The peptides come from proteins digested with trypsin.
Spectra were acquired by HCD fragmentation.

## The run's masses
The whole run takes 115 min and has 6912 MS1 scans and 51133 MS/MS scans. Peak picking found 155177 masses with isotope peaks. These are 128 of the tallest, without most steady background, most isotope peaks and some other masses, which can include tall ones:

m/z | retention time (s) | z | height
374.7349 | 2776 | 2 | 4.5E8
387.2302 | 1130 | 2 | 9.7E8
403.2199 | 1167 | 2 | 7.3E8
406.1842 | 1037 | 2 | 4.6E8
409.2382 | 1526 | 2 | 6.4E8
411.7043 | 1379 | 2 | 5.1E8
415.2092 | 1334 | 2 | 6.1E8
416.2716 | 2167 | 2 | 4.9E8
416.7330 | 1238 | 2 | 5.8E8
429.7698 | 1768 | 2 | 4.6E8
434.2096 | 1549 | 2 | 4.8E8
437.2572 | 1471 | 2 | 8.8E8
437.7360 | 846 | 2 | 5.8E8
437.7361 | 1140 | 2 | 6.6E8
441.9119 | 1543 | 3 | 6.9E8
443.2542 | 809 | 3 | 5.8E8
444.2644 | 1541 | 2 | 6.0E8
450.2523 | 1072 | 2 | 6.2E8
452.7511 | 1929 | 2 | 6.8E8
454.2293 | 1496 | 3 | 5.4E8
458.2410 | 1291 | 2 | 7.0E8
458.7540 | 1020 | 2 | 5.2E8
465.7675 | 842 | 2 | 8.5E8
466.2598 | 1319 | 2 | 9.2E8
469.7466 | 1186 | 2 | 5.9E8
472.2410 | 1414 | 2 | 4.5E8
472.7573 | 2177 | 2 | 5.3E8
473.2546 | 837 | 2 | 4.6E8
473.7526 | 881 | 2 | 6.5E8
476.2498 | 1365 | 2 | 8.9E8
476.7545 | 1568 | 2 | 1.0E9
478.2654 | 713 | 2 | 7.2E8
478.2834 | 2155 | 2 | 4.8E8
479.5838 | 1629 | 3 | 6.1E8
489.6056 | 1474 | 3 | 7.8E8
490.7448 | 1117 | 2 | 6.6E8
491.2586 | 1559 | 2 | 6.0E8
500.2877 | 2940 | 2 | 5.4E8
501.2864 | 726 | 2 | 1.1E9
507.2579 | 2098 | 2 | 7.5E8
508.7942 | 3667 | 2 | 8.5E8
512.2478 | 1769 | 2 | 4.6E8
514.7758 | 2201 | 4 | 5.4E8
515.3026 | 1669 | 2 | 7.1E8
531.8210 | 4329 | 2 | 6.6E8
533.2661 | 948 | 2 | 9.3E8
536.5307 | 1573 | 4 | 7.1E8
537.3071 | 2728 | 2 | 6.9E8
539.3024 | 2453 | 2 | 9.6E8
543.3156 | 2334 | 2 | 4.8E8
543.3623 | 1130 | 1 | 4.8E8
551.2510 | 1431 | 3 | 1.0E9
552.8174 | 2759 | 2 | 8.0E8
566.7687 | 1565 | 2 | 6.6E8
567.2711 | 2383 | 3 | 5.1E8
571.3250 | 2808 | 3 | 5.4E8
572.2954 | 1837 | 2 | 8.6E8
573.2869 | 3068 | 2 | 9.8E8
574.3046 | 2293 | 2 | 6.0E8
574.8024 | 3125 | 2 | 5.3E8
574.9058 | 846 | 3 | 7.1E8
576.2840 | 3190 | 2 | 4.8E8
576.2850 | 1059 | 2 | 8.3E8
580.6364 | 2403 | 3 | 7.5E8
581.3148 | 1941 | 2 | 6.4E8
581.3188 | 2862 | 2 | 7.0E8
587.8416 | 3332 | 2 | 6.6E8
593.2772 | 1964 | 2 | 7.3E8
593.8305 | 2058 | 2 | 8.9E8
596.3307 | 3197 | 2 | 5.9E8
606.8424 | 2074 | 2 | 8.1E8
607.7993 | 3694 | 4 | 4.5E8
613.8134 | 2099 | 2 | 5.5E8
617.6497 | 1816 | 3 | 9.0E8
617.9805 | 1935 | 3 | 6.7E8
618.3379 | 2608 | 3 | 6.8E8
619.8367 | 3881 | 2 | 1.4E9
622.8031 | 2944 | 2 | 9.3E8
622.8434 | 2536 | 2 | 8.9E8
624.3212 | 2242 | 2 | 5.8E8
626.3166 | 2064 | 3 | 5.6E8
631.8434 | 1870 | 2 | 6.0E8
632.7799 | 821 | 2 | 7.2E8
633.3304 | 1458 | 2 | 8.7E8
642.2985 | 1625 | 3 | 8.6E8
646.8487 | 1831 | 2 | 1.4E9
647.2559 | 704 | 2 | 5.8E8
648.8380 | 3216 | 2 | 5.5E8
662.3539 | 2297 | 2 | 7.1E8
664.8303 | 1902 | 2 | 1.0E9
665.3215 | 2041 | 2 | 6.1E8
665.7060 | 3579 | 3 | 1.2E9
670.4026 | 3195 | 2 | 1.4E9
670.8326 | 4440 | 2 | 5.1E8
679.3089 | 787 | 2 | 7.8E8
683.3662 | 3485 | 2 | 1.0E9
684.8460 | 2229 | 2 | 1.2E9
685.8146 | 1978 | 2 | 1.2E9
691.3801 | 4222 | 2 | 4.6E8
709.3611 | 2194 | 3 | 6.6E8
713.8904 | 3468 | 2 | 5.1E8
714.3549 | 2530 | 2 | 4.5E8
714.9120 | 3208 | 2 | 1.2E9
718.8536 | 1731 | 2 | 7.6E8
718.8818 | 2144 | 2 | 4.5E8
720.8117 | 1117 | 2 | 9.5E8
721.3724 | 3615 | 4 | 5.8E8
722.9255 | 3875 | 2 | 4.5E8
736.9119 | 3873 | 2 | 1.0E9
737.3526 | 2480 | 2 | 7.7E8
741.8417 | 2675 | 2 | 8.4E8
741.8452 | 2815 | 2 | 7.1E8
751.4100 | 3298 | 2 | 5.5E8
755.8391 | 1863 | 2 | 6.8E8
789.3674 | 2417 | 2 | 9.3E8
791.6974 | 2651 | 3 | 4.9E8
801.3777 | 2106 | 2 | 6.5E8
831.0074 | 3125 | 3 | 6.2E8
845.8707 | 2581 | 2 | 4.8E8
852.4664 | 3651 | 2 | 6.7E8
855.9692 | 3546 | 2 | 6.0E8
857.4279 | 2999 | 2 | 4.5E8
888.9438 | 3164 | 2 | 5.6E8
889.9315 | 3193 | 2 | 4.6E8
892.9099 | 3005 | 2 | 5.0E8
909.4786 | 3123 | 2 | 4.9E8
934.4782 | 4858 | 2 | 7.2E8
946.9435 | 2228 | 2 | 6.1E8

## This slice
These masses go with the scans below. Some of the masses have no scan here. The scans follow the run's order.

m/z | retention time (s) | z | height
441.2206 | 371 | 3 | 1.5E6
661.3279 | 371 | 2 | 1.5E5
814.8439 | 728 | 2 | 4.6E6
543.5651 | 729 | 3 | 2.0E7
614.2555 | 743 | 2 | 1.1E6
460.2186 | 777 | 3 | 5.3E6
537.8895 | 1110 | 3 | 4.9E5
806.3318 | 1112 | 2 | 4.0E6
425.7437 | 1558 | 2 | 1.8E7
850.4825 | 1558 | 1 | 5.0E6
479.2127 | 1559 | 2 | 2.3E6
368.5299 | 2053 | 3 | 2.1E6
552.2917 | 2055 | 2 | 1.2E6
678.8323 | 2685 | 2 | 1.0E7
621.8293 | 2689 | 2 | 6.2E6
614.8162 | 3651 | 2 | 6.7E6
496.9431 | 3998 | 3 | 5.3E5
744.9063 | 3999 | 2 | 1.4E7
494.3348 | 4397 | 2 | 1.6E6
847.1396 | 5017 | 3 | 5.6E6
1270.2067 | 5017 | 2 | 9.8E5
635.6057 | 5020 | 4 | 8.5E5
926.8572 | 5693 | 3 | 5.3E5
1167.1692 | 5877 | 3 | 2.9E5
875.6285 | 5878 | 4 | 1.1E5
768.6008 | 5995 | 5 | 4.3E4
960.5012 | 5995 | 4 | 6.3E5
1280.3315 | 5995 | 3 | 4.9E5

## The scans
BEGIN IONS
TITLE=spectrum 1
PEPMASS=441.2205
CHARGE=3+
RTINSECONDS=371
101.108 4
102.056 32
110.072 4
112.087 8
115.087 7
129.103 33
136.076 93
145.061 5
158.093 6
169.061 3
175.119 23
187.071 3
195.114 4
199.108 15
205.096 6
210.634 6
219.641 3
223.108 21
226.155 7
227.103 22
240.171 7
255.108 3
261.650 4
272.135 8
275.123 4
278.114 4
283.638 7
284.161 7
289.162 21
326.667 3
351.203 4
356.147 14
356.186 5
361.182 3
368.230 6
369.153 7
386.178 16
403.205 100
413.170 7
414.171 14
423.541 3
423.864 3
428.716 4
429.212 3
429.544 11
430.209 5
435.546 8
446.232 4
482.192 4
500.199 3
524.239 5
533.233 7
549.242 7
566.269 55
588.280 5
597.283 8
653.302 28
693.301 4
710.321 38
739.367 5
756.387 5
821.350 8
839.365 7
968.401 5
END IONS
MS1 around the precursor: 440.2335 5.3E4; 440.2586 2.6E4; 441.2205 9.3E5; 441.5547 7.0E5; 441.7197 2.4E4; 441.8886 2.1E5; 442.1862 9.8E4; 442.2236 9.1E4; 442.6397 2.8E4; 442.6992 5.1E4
What each peak is: 101.108 -> a(1), 102.056 -> imm(E), 112.087 -> imm(R-NH3), 129.103 -> b(2)^2+, 136.076 -> imm(Y), 145.061 -> internal GS, 158.093 -> y(1)-NH3, 169.061 -> internal EG-H2O, 175.119 -> y(1), 187.071 -> internal EG, 199.108 -> internal PE-CO, 226.155 -> internal KP, 227.103 -> internal PE, 240.171 -> b(2)-NH3, 272.135 -> y(2)-NH3, 275.123 -> y(4)-NH3^2+, 278.114 -> internal YN, 283.638 -> y(4)^2+, 289.162 -> y(2), 326.667 -> b(6)-NH3^2+, 356.147 -> internal PEE, 386.178 -> y(3)-NH3, 403.205 -> y(3), 413.170 -> internal PEEG, 435.546 -> parent-NH3^3+, 500.199 -> internal PEEGS, 533.233 -> y(9)^2+, 549.242 -> y(4)-NH3, 566.269 -> y(4), 588.280 -> y(10)-H2O^2+, 597.283 -> y(10)^2+, 653.302 -> y(5), 693.301 -> y(6)-NH3, 710.321 -> y(6), 739.367 -> b(7)-NH3, 756.387 -> b(7), 821.350 -> y(7)-H2O, 839.365 -> y(7), 968.401 -> y(8)
Putative peptide: KKPEEGSYNNR [0.99]

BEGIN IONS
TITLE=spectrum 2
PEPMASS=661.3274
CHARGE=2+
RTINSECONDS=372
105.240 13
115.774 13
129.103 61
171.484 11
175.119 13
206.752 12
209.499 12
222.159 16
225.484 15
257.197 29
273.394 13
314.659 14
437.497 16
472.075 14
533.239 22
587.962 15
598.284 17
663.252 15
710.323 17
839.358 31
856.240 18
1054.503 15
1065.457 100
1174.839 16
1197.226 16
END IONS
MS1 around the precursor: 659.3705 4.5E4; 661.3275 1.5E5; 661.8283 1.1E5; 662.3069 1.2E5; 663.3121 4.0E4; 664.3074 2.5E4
The same neutral mass as scan 1, in a different charge state and at about the same time. Shared peaks include scan 1's y(1), y(6), y(7) and y(9)^2+.
What each peak is: 175.119 -> y(1), 257.197 -> b(2), 533.239 -> y(9)^2+, 710.323 -> y(6), 839.358 -> y(7), 1065.457 -> y(9)
Putative peptide: KKPEEGSYNNR [0.90]

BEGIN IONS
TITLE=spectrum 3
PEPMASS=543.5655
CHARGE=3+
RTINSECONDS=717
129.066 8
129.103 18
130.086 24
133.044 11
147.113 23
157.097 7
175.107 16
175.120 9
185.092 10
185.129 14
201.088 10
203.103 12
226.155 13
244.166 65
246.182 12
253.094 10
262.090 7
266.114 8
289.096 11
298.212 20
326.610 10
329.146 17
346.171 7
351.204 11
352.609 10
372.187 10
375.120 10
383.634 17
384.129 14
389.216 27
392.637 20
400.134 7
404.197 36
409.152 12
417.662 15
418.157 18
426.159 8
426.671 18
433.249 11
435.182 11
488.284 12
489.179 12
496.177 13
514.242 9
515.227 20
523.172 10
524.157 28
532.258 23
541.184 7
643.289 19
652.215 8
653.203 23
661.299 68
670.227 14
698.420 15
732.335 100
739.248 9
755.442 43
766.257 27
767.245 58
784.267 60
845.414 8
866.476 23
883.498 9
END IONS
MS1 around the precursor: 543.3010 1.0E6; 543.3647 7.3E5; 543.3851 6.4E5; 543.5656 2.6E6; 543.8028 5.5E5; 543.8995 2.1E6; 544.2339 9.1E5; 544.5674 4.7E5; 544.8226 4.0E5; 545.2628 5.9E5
What each peak is: 129.103 -> y(1)-H2O, 130.086 -> y(1)-NH3, 133.044 -> imm(C(cam)), 147.113 -> y(1), 185.129 -> internal IA, 201.088 -> internal AE, 226.155 -> y(2)-H2O, 244.166 -> y(2), 253.094 -> internal HD, 262.090 -> b(4)-H2O^2+, 289.096 -> b(2), 326.610 -> b(5)-H2O^2+, 329.146 -> internal AEQ, 383.634 -> b(6)-H2O^2+, 384.129 -> b(6)-NH3^2+, 392.637 -> b(6)^2+, 404.197 -> y(3), 426.159 -> b(3), 489.179 -> internal AEQC(cam), 496.177 -> internal HDEN, 514.242 -> y(4)-H2O, 515.227 -> y(4)-NH3, 523.172 -> b(4)-H2O, 524.157 -> b(4)-NH3, 532.258 -> y(4), 541.184 -> b(4), 643.289 -> y(5)-H2O, 652.215 -> b(5)-H2O, 653.203 -> b(5)-NH3, 661.299 -> y(5), 670.227 -> b(5), 732.335 -> y(6), 766.257 -> b(6)-H2O, 767.245 -> b(6)-NH3, 784.267 -> b(6), 845.414 -> y(7)
Putative peptide: QC(cam)HDENIAEQC(cam)PK [0.99]

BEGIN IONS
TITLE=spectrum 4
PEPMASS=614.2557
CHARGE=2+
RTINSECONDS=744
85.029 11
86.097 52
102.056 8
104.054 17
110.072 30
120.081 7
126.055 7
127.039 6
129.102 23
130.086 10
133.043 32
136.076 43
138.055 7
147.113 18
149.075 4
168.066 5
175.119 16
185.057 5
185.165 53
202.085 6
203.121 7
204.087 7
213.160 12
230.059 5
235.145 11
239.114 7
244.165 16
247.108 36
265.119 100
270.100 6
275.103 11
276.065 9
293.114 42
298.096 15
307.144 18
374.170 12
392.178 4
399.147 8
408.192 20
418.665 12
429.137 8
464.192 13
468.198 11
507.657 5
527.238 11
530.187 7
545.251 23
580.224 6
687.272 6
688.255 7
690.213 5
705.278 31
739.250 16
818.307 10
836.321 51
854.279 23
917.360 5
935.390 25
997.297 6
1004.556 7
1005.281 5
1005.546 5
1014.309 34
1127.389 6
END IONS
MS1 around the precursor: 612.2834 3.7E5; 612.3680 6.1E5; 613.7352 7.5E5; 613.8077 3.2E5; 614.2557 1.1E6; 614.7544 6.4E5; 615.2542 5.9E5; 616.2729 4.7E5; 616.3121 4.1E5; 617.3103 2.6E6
What each peak is: 102.056 -> a(1), 104.054 -> imm(M), 110.072 -> imm(H), 129.102 -> y(1)-H2O, 130.086 -> y(1)-NH3, 133.043 -> imm(C(cam)), 136.076 -> imm(Y), 147.113 -> y(1), 239.114 -> internal HT, 265.119 -> a(2), 270.100 -> internal C(cam)H-CO, 275.103 -> b(2)-H2O, 293.114 -> b(2), 298.096 -> internal C(cam)H, 307.144 -> y(2), 374.170 -> b(3)-H2O, 392.178 -> b(3), 399.147 -> internal C(cam)HT, 408.192 -> y(3), 418.665 -> y(6)^2+, 429.137 -> internal MC(cam)H, 468.198 -> y(7)^2+, 527.238 -> y(4)-H2O, 530.187 -> internal MC(cam)HT, 545.251 -> y(4), 687.272 -> y(5)-H2O, 688.255 -> y(5)-NH3, 705.278 -> y(5), 818.307 -> y(6)-H2O, 836.321 -> y(6), 935.390 -> y(7)
Putative peptide: EYVMC(cam)HTC(cam)K [0.99]
Likely also present: VLC(cam)DC(cam)DC(cam)ER (2+, m/z 613.74): 175.119 -> y(1), 213.160 -> b(2), 464.192 -> y(3), 739.250 -> y(5), 854.279 -> y(6), 1014.309 -> y(7), 1127.389 -> y(8)

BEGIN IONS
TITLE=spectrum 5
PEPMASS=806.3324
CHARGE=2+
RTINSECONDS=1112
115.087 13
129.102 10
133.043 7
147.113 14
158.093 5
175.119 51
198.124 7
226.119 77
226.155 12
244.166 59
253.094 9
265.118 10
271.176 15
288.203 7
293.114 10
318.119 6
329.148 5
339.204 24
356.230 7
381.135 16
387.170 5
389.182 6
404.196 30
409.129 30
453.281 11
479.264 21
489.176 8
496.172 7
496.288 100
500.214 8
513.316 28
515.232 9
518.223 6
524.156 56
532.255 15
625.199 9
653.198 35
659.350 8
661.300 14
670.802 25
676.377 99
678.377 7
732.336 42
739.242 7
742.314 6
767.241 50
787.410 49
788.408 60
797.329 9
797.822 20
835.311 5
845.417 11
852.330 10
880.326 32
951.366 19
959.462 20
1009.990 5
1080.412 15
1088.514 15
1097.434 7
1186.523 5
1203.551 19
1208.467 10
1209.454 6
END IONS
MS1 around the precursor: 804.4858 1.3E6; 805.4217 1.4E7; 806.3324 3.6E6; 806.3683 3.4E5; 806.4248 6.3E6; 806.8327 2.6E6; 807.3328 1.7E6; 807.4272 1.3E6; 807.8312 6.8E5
Relative to scan 3, the neutral mass is about 17.02 Da lighter. The peaks in common include that scan's y(1), y(2), y(3), y(4), y(5), y(6) and y(7). Moved by the same mass: scan 3's b(3) to 409.129, b(4) to 524.156, b(5) to 653.198, b(6) to 767.241.
What each peak is: 129.102 -> y(1)-H2O, 133.043 -> imm(C(cam)), 147.113 -> y(1), 226.155 -> y(2)-H2O, 244.166 -> y(2), 253.094 -> internal HD, 329.148 -> internal AEQ, 381.135 -> a(3), 387.170 -> y(3)-NH3, 404.196 -> y(3), 409.129 -> b(3), 489.176 -> internal AEQC(cam), 515.232 -> y(4)-NH3, 524.156 -> b(4), 532.255 -> y(4), 653.198 -> b(5), 661.300 -> y(5), 670.802 -> y(11)^2+, 732.336 -> y(6), 767.241 -> b(6), 797.329 -> parent-H2O^2+, 797.822 -> parent-NH3^2+, 845.417 -> y(7), 852.330 -> a(7), 880.326 -> b(7), 951.366 -> b(8), 959.462 -> y(8), 1080.412 -> b(9), 1088.514 -> y(9), 1208.467 -> b(10)
Putative peptide: (pyro)-QC(cam)HDENIAEQC(cam)PK [0.99]

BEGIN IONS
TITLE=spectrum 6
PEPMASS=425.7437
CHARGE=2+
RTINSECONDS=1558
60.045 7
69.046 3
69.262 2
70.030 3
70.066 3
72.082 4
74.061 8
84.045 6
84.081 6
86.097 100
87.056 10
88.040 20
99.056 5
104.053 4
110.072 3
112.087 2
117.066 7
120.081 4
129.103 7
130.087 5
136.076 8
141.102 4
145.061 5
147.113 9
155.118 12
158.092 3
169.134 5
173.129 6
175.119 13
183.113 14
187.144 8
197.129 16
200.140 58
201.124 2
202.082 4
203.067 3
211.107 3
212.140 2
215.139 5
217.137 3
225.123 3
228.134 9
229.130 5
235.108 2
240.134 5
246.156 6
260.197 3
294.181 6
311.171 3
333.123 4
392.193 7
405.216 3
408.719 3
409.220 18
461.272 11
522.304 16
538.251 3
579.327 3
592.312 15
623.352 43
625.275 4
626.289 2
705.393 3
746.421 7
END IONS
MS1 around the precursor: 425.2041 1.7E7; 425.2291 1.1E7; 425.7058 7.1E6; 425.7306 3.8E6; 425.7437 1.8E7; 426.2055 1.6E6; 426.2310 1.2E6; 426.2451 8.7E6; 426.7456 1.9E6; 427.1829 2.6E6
What each peak is: 74.061 -> imm(T), 86.097 -> imm(L/I), 87.056 -> a(1), 112.087 -> imm(R-NH3), 136.076 -> imm(Y), 158.092 -> y(1)-NH3, 175.119 -> y(1), 187.144 -> internal LT-CO, 197.129 -> internal LT-H2O, 200.140 -> a(2), 211.107 -> b(2)-NH3, 215.139 -> internal LT, 228.134 -> b(2), 229.130 -> y(2)-NH3, 235.108 -> internal YA, 246.156 -> y(2), 311.171 -> b(3)-H2O, 392.193 -> y(3)-NH3, 409.220 -> y(3), 522.304 -> y(4), 623.352 -> y(5)
Putative peptide: NLTIYAR [0.99]

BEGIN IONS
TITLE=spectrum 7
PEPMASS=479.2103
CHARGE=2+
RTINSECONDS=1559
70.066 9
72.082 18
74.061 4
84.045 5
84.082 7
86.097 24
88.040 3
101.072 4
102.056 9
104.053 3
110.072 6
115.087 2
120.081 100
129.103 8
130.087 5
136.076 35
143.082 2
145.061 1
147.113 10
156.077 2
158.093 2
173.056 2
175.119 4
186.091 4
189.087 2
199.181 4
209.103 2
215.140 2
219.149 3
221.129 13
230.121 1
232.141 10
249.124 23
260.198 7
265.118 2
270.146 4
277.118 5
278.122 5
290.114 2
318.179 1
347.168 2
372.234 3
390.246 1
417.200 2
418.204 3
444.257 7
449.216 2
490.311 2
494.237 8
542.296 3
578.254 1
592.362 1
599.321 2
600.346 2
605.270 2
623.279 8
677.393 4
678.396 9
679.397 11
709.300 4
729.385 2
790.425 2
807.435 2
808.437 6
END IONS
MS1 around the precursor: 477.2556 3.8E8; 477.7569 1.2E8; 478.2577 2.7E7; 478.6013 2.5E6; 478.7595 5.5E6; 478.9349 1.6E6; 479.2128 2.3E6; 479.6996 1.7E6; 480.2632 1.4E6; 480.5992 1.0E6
What each peak is: 74.061 -> a(1), 84.045 -> imm(E-H2O), 84.082 -> imm(K-NH3), 102.056 -> imm(E), 104.053 -> imm(M), 120.081 -> imm(F), 129.103 -> y(1)-H2O, 130.087 -> y(1)-NH3, 147.113 -> y(1), 221.129 -> a(2), 249.124 -> b(2), 318.179 -> y(3), 449.216 -> y(4), 578.254 -> y(5), 709.300 -> y(6)
Putative peptide: TFMEMNGK [0.90]

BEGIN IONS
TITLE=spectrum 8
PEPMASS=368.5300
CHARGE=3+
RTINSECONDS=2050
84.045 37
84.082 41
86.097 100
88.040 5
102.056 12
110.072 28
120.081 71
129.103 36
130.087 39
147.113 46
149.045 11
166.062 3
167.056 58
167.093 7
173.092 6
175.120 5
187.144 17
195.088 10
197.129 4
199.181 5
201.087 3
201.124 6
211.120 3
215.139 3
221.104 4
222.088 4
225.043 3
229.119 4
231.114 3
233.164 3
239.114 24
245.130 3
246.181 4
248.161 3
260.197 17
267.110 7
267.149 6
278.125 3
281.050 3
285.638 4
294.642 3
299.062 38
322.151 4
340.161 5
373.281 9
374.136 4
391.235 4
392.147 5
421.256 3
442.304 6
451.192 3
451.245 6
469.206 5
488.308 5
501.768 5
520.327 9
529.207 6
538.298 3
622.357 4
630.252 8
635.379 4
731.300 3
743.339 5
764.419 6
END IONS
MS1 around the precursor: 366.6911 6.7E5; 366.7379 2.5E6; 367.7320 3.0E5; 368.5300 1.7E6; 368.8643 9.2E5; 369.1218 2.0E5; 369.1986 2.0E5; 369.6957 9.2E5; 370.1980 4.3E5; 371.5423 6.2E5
What each peak is: 84.045 -> imm(E-H2O), 84.082 -> imm(K-NH3), 86.097 -> imm(L/I), 88.040 -> imm(D), 102.056 -> imm(E), 110.072 -> imm(H), 120.081 -> imm(F), 129.103 -> y(1)-H2O, 130.087 -> y(1)-NH3, 147.113 -> y(1), 187.144 -> y(3)^2+, 201.124 -> internal DL-CO, 211.120 -> internal TH-CO, 221.104 -> internal TH-H2O, 229.119 -> internal DL, 239.114 -> internal TH, 260.197 -> y(2), 267.110 -> internal HE, 322.151 -> b(3)-H2O, 340.161 -> b(3), 373.281 -> y(3), 374.136 -> internal EFD-H2O, 392.147 -> internal EFD, 451.192 -> b(4)-H2O, 451.245 -> y(7)^2+, 469.206 -> b(4), 488.308 -> y(4), 501.768 -> y(8)^2+, 529.207 -> internal HEFD, 635.379 -> y(5), 731.300 -> b(6), 764.419 -> y(6)
Putative peptide: TTHEFDLLK [0.99]

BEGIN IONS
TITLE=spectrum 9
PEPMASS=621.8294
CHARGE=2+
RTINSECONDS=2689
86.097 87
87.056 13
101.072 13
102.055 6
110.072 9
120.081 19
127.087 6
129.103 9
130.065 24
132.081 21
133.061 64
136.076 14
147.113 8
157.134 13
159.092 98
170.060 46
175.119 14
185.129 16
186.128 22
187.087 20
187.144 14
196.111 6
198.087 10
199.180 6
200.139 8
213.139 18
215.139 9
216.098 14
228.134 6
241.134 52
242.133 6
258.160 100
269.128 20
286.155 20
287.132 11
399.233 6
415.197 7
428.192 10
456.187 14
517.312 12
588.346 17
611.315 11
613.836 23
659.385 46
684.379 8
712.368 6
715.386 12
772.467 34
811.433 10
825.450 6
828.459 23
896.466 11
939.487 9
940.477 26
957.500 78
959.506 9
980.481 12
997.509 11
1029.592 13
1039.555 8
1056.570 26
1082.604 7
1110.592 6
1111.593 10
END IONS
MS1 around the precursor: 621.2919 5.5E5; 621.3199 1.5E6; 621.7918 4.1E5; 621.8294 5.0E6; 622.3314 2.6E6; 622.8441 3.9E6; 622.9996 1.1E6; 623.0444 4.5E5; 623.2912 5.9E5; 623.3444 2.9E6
What each peak is: 86.097 -> imm(L/I), 87.056 -> imm(N), 102.055 -> imm(E), 133.061 -> y(1), 159.092 -> imm(W), 187.144 -> internal TL-CO, 215.139 -> internal TL, 228.134 -> y(2)-H2O, 258.160 -> a(2), 286.155 -> b(2), 399.233 -> internal EIR, 415.197 -> b(3), 684.379 -> b(5), 715.386 -> y(6), 811.433 -> y(7)-NH3, 828.459 -> y(7), 896.466 -> b(7), 939.487 -> y(8)-H2O, 940.477 -> y(8)-NH3, 957.500 -> y(8), 980.481 -> b(8)-NH3, 997.509 -> b(8), 1039.555 -> y(9)-NH3, 1056.570 -> y(9), 1082.604 -> a(9), 1110.592 -> b(9)
Putative peptide: WVEIRPDTLN [0.99]

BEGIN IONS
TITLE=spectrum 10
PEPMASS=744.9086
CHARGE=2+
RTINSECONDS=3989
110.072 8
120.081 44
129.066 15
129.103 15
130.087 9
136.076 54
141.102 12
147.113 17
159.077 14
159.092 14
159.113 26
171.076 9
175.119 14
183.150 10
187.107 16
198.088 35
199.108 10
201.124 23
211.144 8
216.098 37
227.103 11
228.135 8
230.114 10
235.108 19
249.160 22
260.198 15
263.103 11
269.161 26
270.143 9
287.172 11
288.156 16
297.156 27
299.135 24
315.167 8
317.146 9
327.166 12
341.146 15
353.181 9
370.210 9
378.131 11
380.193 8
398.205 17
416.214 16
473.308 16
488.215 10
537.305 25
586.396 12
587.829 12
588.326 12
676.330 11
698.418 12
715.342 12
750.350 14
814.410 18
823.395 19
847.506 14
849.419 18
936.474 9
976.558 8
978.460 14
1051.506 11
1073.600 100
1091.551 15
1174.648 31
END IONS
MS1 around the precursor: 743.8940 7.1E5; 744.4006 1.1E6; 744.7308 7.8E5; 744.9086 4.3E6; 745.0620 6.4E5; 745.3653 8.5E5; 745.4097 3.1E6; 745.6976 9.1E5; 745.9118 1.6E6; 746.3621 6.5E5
What each peak is: 120.081 -> imm(F), 129.066 -> b(2), 129.103 -> y(1)-H2O, 130.087 -> y(1)-NH3, 147.113 -> y(1), 159.077 -> internal AS, 159.113 -> internal SV-CO, 187.107 -> internal SV, 198.088 -> b(3)-H2O, 199.108 -> internal TP, 201.124 -> internal VT, 216.098 -> b(3), 227.103 -> internal PE, 228.135 -> internal LN, 260.198 -> y(2), 270.143 -> internal SVT-H2O, 287.172 -> a(4), 288.156 -> internal SVT, 297.156 -> b(4)-H2O, 315.167 -> b(4), 341.146 -> internal PEN, 398.205 -> b(5)-H2O, 416.214 -> b(5), 473.308 -> y(4), 488.215 -> internal PENF, 537.305 -> y(9)^2+, 586.396 -> y(5), 587.829 -> y(10)^2+, 588.326 -> y(10)^2+ 13C, 715.342 -> internal PENFLN, 847.506 -> y(7), 976.558 -> y(8), 1073.600 -> y(9), 1174.648 -> y(10)
Putative peptide: GASVTPENFLNVLK [0.99]
Likely also present: WNTENQLGTVIEVNEQFGR (3+, m/z 745.37): 175.119 -> y(1), 750.350 -> y(6), 849.419 -> y(7), 978.460 -> y(8), 1091.551 -> y(9)

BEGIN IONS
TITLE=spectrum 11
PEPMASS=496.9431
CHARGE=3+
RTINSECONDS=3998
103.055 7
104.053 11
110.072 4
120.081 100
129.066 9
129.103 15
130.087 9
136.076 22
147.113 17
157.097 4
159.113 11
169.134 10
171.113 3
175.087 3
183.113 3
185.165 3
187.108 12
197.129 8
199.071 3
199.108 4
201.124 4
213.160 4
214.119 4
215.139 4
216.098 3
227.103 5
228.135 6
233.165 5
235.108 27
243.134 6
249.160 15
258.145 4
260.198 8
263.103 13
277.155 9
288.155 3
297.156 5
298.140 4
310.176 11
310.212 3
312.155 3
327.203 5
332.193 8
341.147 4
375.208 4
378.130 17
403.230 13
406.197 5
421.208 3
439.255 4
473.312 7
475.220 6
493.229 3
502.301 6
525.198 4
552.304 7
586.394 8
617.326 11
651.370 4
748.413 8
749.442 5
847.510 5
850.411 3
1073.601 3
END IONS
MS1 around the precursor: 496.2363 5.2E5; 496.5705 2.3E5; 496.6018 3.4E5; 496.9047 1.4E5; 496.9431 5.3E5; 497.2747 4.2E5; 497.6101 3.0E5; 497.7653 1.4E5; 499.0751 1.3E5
The same neutral mass as scan 10, at another charge and at about the same time. Recurring here: that scan's b(2), b(3), y(1), y(2), y(4), y(5), y(7) and y(9).
What each peak is: 120.081 -> imm(F), 129.066 -> b(2), 129.103 -> y(1)-H2O, 130.087 -> y(1)-NH3, 147.113 -> y(1), 216.098 -> b(3), 258.145 -> internal ASV, 260.198 -> y(2), 288.155 -> internal SVT, 297.156 -> b(4)-H2O, 327.203 -> internal LNV, 341.147 -> internal PEN, 473.312 -> y(4), 586.394 -> y(5), 847.510 -> y(7), 1073.601 -> y(9)
Putative peptide: GASVTPENFLNVLK [0.99]

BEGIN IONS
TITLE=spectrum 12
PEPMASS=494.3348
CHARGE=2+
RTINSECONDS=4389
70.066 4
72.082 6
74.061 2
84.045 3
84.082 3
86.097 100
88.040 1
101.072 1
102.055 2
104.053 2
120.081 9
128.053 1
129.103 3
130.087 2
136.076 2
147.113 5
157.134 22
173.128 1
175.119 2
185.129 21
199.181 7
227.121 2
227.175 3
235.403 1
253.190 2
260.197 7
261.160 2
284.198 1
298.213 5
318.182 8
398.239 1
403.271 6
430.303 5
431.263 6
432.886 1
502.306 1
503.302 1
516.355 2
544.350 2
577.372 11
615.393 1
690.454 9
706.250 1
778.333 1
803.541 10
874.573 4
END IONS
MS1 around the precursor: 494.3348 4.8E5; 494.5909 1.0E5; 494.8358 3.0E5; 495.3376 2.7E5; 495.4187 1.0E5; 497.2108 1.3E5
What each peak is: 84.082 -> imm(K-NH3), 86.097 -> imm(L/I), 120.081 -> imm(F), 129.103 -> y(1)-H2O, 130.087 -> y(1)-NH3, 147.113 -> y(1), 157.134 -> a(2), 185.129 -> b(2), 199.181 -> internal LL-CO, 227.175 -> internal LL, 260.197 -> y(2), 261.160 -> internal LF, 284.198 -> internal GII, 298.213 -> b(3), 318.182 -> internal LFG, 430.303 -> y(4), 431.263 -> internal LLFG, 577.372 -> y(5), 615.393 -> b(6), 690.454 -> y(6), 803.541 -> y(7), 874.573 -> y(8)
Putative peptide: LALLFGIIK [0.99]

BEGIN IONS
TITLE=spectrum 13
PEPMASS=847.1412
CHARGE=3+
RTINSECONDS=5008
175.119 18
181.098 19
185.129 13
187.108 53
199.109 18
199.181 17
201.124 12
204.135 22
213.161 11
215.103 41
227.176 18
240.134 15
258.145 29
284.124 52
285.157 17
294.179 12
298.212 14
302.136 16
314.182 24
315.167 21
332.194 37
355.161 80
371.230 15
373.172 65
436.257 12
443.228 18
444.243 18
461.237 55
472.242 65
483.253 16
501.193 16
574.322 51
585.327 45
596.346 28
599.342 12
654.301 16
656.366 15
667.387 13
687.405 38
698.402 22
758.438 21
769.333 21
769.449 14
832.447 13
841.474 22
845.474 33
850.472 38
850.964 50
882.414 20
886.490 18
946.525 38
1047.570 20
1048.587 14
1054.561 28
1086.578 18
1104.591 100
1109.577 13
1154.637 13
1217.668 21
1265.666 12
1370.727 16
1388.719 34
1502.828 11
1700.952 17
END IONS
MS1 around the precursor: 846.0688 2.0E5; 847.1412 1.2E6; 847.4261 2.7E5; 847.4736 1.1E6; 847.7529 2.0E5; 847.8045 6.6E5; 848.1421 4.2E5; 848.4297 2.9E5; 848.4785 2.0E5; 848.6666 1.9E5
What each peak is: 181.098 -> internal PT-H2O, 185.129 -> internal LA, 187.108 -> a(2), 199.109 -> internal PT, 199.181 -> internal LL-CO, 204.135 -> y(2), 213.161 -> internal VL, 215.103 -> b(2), 227.176 -> internal LL, 240.134 -> internal AAP, 258.145 -> internal VSA, 284.124 -> b(3)-H2O, 285.157 -> internal LGN, 298.212 -> internal LLA, 302.136 -> b(3), 314.182 -> y(3)-H2O, 315.167 -> y(3)-NH3, 332.194 -> y(3), 355.161 -> b(4)-H2O, 371.230 -> internal SAVL, 373.172 -> b(4), 443.228 -> y(4)-H2O, 444.243 -> a(5), 461.237 -> y(4), 472.242 -> b(5), 574.322 -> y(5), 585.327 -> b(6), 687.405 -> y(6), 758.438 -> y(7), 769.449 -> b(8), 845.474 -> y(8), 850.472 -> y(17)^2+, 946.525 -> y(9), 1047.570 -> y(10), 1086.578 -> y(11)-H2O, 1104.591 -> y(11), 1154.637 -> y(24)-NH3^2+, 1217.668 -> y(12), 1370.727 -> y(14)-H2O
Putative peptide: DVSAVLLAAPTLGNLGTTSALLEQGK [0.99]

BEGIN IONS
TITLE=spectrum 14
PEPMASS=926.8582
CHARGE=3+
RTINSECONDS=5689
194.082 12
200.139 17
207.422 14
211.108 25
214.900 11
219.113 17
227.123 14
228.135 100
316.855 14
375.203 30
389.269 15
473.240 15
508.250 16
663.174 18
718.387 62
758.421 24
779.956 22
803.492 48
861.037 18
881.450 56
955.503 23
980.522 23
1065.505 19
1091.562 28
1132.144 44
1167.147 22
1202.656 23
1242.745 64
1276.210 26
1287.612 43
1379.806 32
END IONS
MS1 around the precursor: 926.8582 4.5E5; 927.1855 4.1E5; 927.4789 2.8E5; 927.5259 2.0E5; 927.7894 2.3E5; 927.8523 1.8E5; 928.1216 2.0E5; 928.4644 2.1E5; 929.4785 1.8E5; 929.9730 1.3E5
What each peak is: 200.139 -> a(2), 211.108 -> b(2)-NH3, 219.113 -> internal FA, 228.135 -> b(2), 375.203 -> b(3), 803.492 -> y(7), 1167.147 -> y(22)^2+, 1202.656 -> y(23)^2+, 1242.745 -> y(12), 1276.210 -> y(24)^2+, 1379.806 -> y(13)
Putative peptide: VQFAAGDELELLIHPSGVVPVLSFLK [0.60] or something else [0.40]

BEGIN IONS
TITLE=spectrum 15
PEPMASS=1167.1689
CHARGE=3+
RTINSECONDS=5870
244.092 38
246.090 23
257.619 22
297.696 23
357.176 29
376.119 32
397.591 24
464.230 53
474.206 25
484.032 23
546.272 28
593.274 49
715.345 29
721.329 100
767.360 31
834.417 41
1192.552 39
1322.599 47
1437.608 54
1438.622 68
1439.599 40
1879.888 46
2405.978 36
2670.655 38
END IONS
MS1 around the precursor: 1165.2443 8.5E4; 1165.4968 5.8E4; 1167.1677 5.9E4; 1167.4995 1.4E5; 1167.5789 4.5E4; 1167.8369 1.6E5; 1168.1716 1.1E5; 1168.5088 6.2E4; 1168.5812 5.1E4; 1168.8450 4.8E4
What each peak is: 244.092 -> internal DQ, 246.090 -> b(2), 357.176 -> internal IDQ, 376.119 -> internal MED, 464.230 -> y(4), 474.206 -> b(4), 593.274 -> y(5), 715.345 -> b(6), 721.329 -> y(6), 834.417 -> y(7), 1322.599 -> y(11), 1437.608 -> y(12), 1438.622 -> y(12) 13C, 2405.978 -> b(20)-NH3
Putative peptide: MNIDQIEDLQDQMEDMLDMNNEIQEAMSR [0.90]

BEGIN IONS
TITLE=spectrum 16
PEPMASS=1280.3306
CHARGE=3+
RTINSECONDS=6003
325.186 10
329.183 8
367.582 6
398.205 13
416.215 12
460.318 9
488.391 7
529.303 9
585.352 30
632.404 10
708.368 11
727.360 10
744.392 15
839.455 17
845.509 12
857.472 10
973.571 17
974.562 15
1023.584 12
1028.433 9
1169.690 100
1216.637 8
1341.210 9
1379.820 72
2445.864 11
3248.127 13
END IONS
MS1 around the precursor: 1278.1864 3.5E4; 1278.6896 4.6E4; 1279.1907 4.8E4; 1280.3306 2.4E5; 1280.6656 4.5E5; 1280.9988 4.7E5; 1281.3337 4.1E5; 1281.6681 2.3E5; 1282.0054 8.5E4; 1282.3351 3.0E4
What each peak is: 325.186 -> internal PVQ, 329.183 -> internal NTI, 398.205 -> b(4)-H2O, 416.215 -> b(4), 460.318 -> y(4), 529.303 -> b(5), 585.352 -> y(11)^2+, 632.404 -> y(6), 727.360 -> b(7)-NH3, 744.392 -> b(7), 839.455 -> b(8)-H2O, 845.509 -> y(8), 857.472 -> b(8), 973.571 -> y(9), 1169.690 -> y(11), 1216.637 -> b(11), 1379.820 -> y(13)
Putative peptide: LSNTINTLLMDLGLDDEEGTNAEPIPVQNVTASILK [0.90]

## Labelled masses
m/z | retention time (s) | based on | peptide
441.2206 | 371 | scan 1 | KKPEEGSYNNR
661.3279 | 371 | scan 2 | KKPEEGSYNNR
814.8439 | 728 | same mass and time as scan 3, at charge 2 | QC(cam)HDENIAEQC(cam)PK
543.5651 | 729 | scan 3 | QC(cam)HDENIAEQC(cam)PK
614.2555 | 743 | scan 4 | EYVMC(cam)HTC(cam)K
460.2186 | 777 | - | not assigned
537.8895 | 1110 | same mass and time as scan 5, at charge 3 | (pyro)-QC(cam)HDENIAEQC(cam)PK
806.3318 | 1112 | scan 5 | (pyro)-QC(cam)HDENIAEQC(cam)PK
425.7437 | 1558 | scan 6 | NLTIYAR
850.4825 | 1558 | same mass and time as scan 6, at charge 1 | NLTIYAR
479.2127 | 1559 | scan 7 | TFMEMNGK
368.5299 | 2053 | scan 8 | TTHEFDLLK
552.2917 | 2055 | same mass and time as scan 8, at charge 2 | TTHEFDLLK
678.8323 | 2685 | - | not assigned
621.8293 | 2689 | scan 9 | WVEIRPDTLN
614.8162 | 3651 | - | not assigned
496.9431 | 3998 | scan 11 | GASVTPENFLNVLK
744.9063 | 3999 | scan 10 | GASVTPENFLNVLK
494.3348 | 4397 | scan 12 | LALLFGIIK
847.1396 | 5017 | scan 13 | DVSAVLLAAPTLGNLGTTSALLEQGK
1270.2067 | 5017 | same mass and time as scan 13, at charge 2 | DVSAVLLAAPTLGNLGTTSALLEQGK
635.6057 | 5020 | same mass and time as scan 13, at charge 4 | DVSAVLLAAPTLGNLGTTSALLEQGK
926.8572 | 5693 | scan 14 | VQFAAGDELELLIHPSGVVPVLSFLK (uncertain)
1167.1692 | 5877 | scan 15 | MNIDQIEDLQDQMEDMLDMNNEIQEAMSR
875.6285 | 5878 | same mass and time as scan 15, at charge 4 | MNIDQIEDLQDQMEDMLDMNNEIQEAMSR
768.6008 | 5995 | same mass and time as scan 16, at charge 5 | LSNTINTLLMDLGLDDEEGTNAEPIPVQNVTASILK
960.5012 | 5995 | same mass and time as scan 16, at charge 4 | LSNTINTLLMDLGLDDEEGTNAEPIPVQNVTASILK
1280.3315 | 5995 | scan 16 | LSNTINTLLMDLGLDDEEGTNAEPIPVQNVTASILK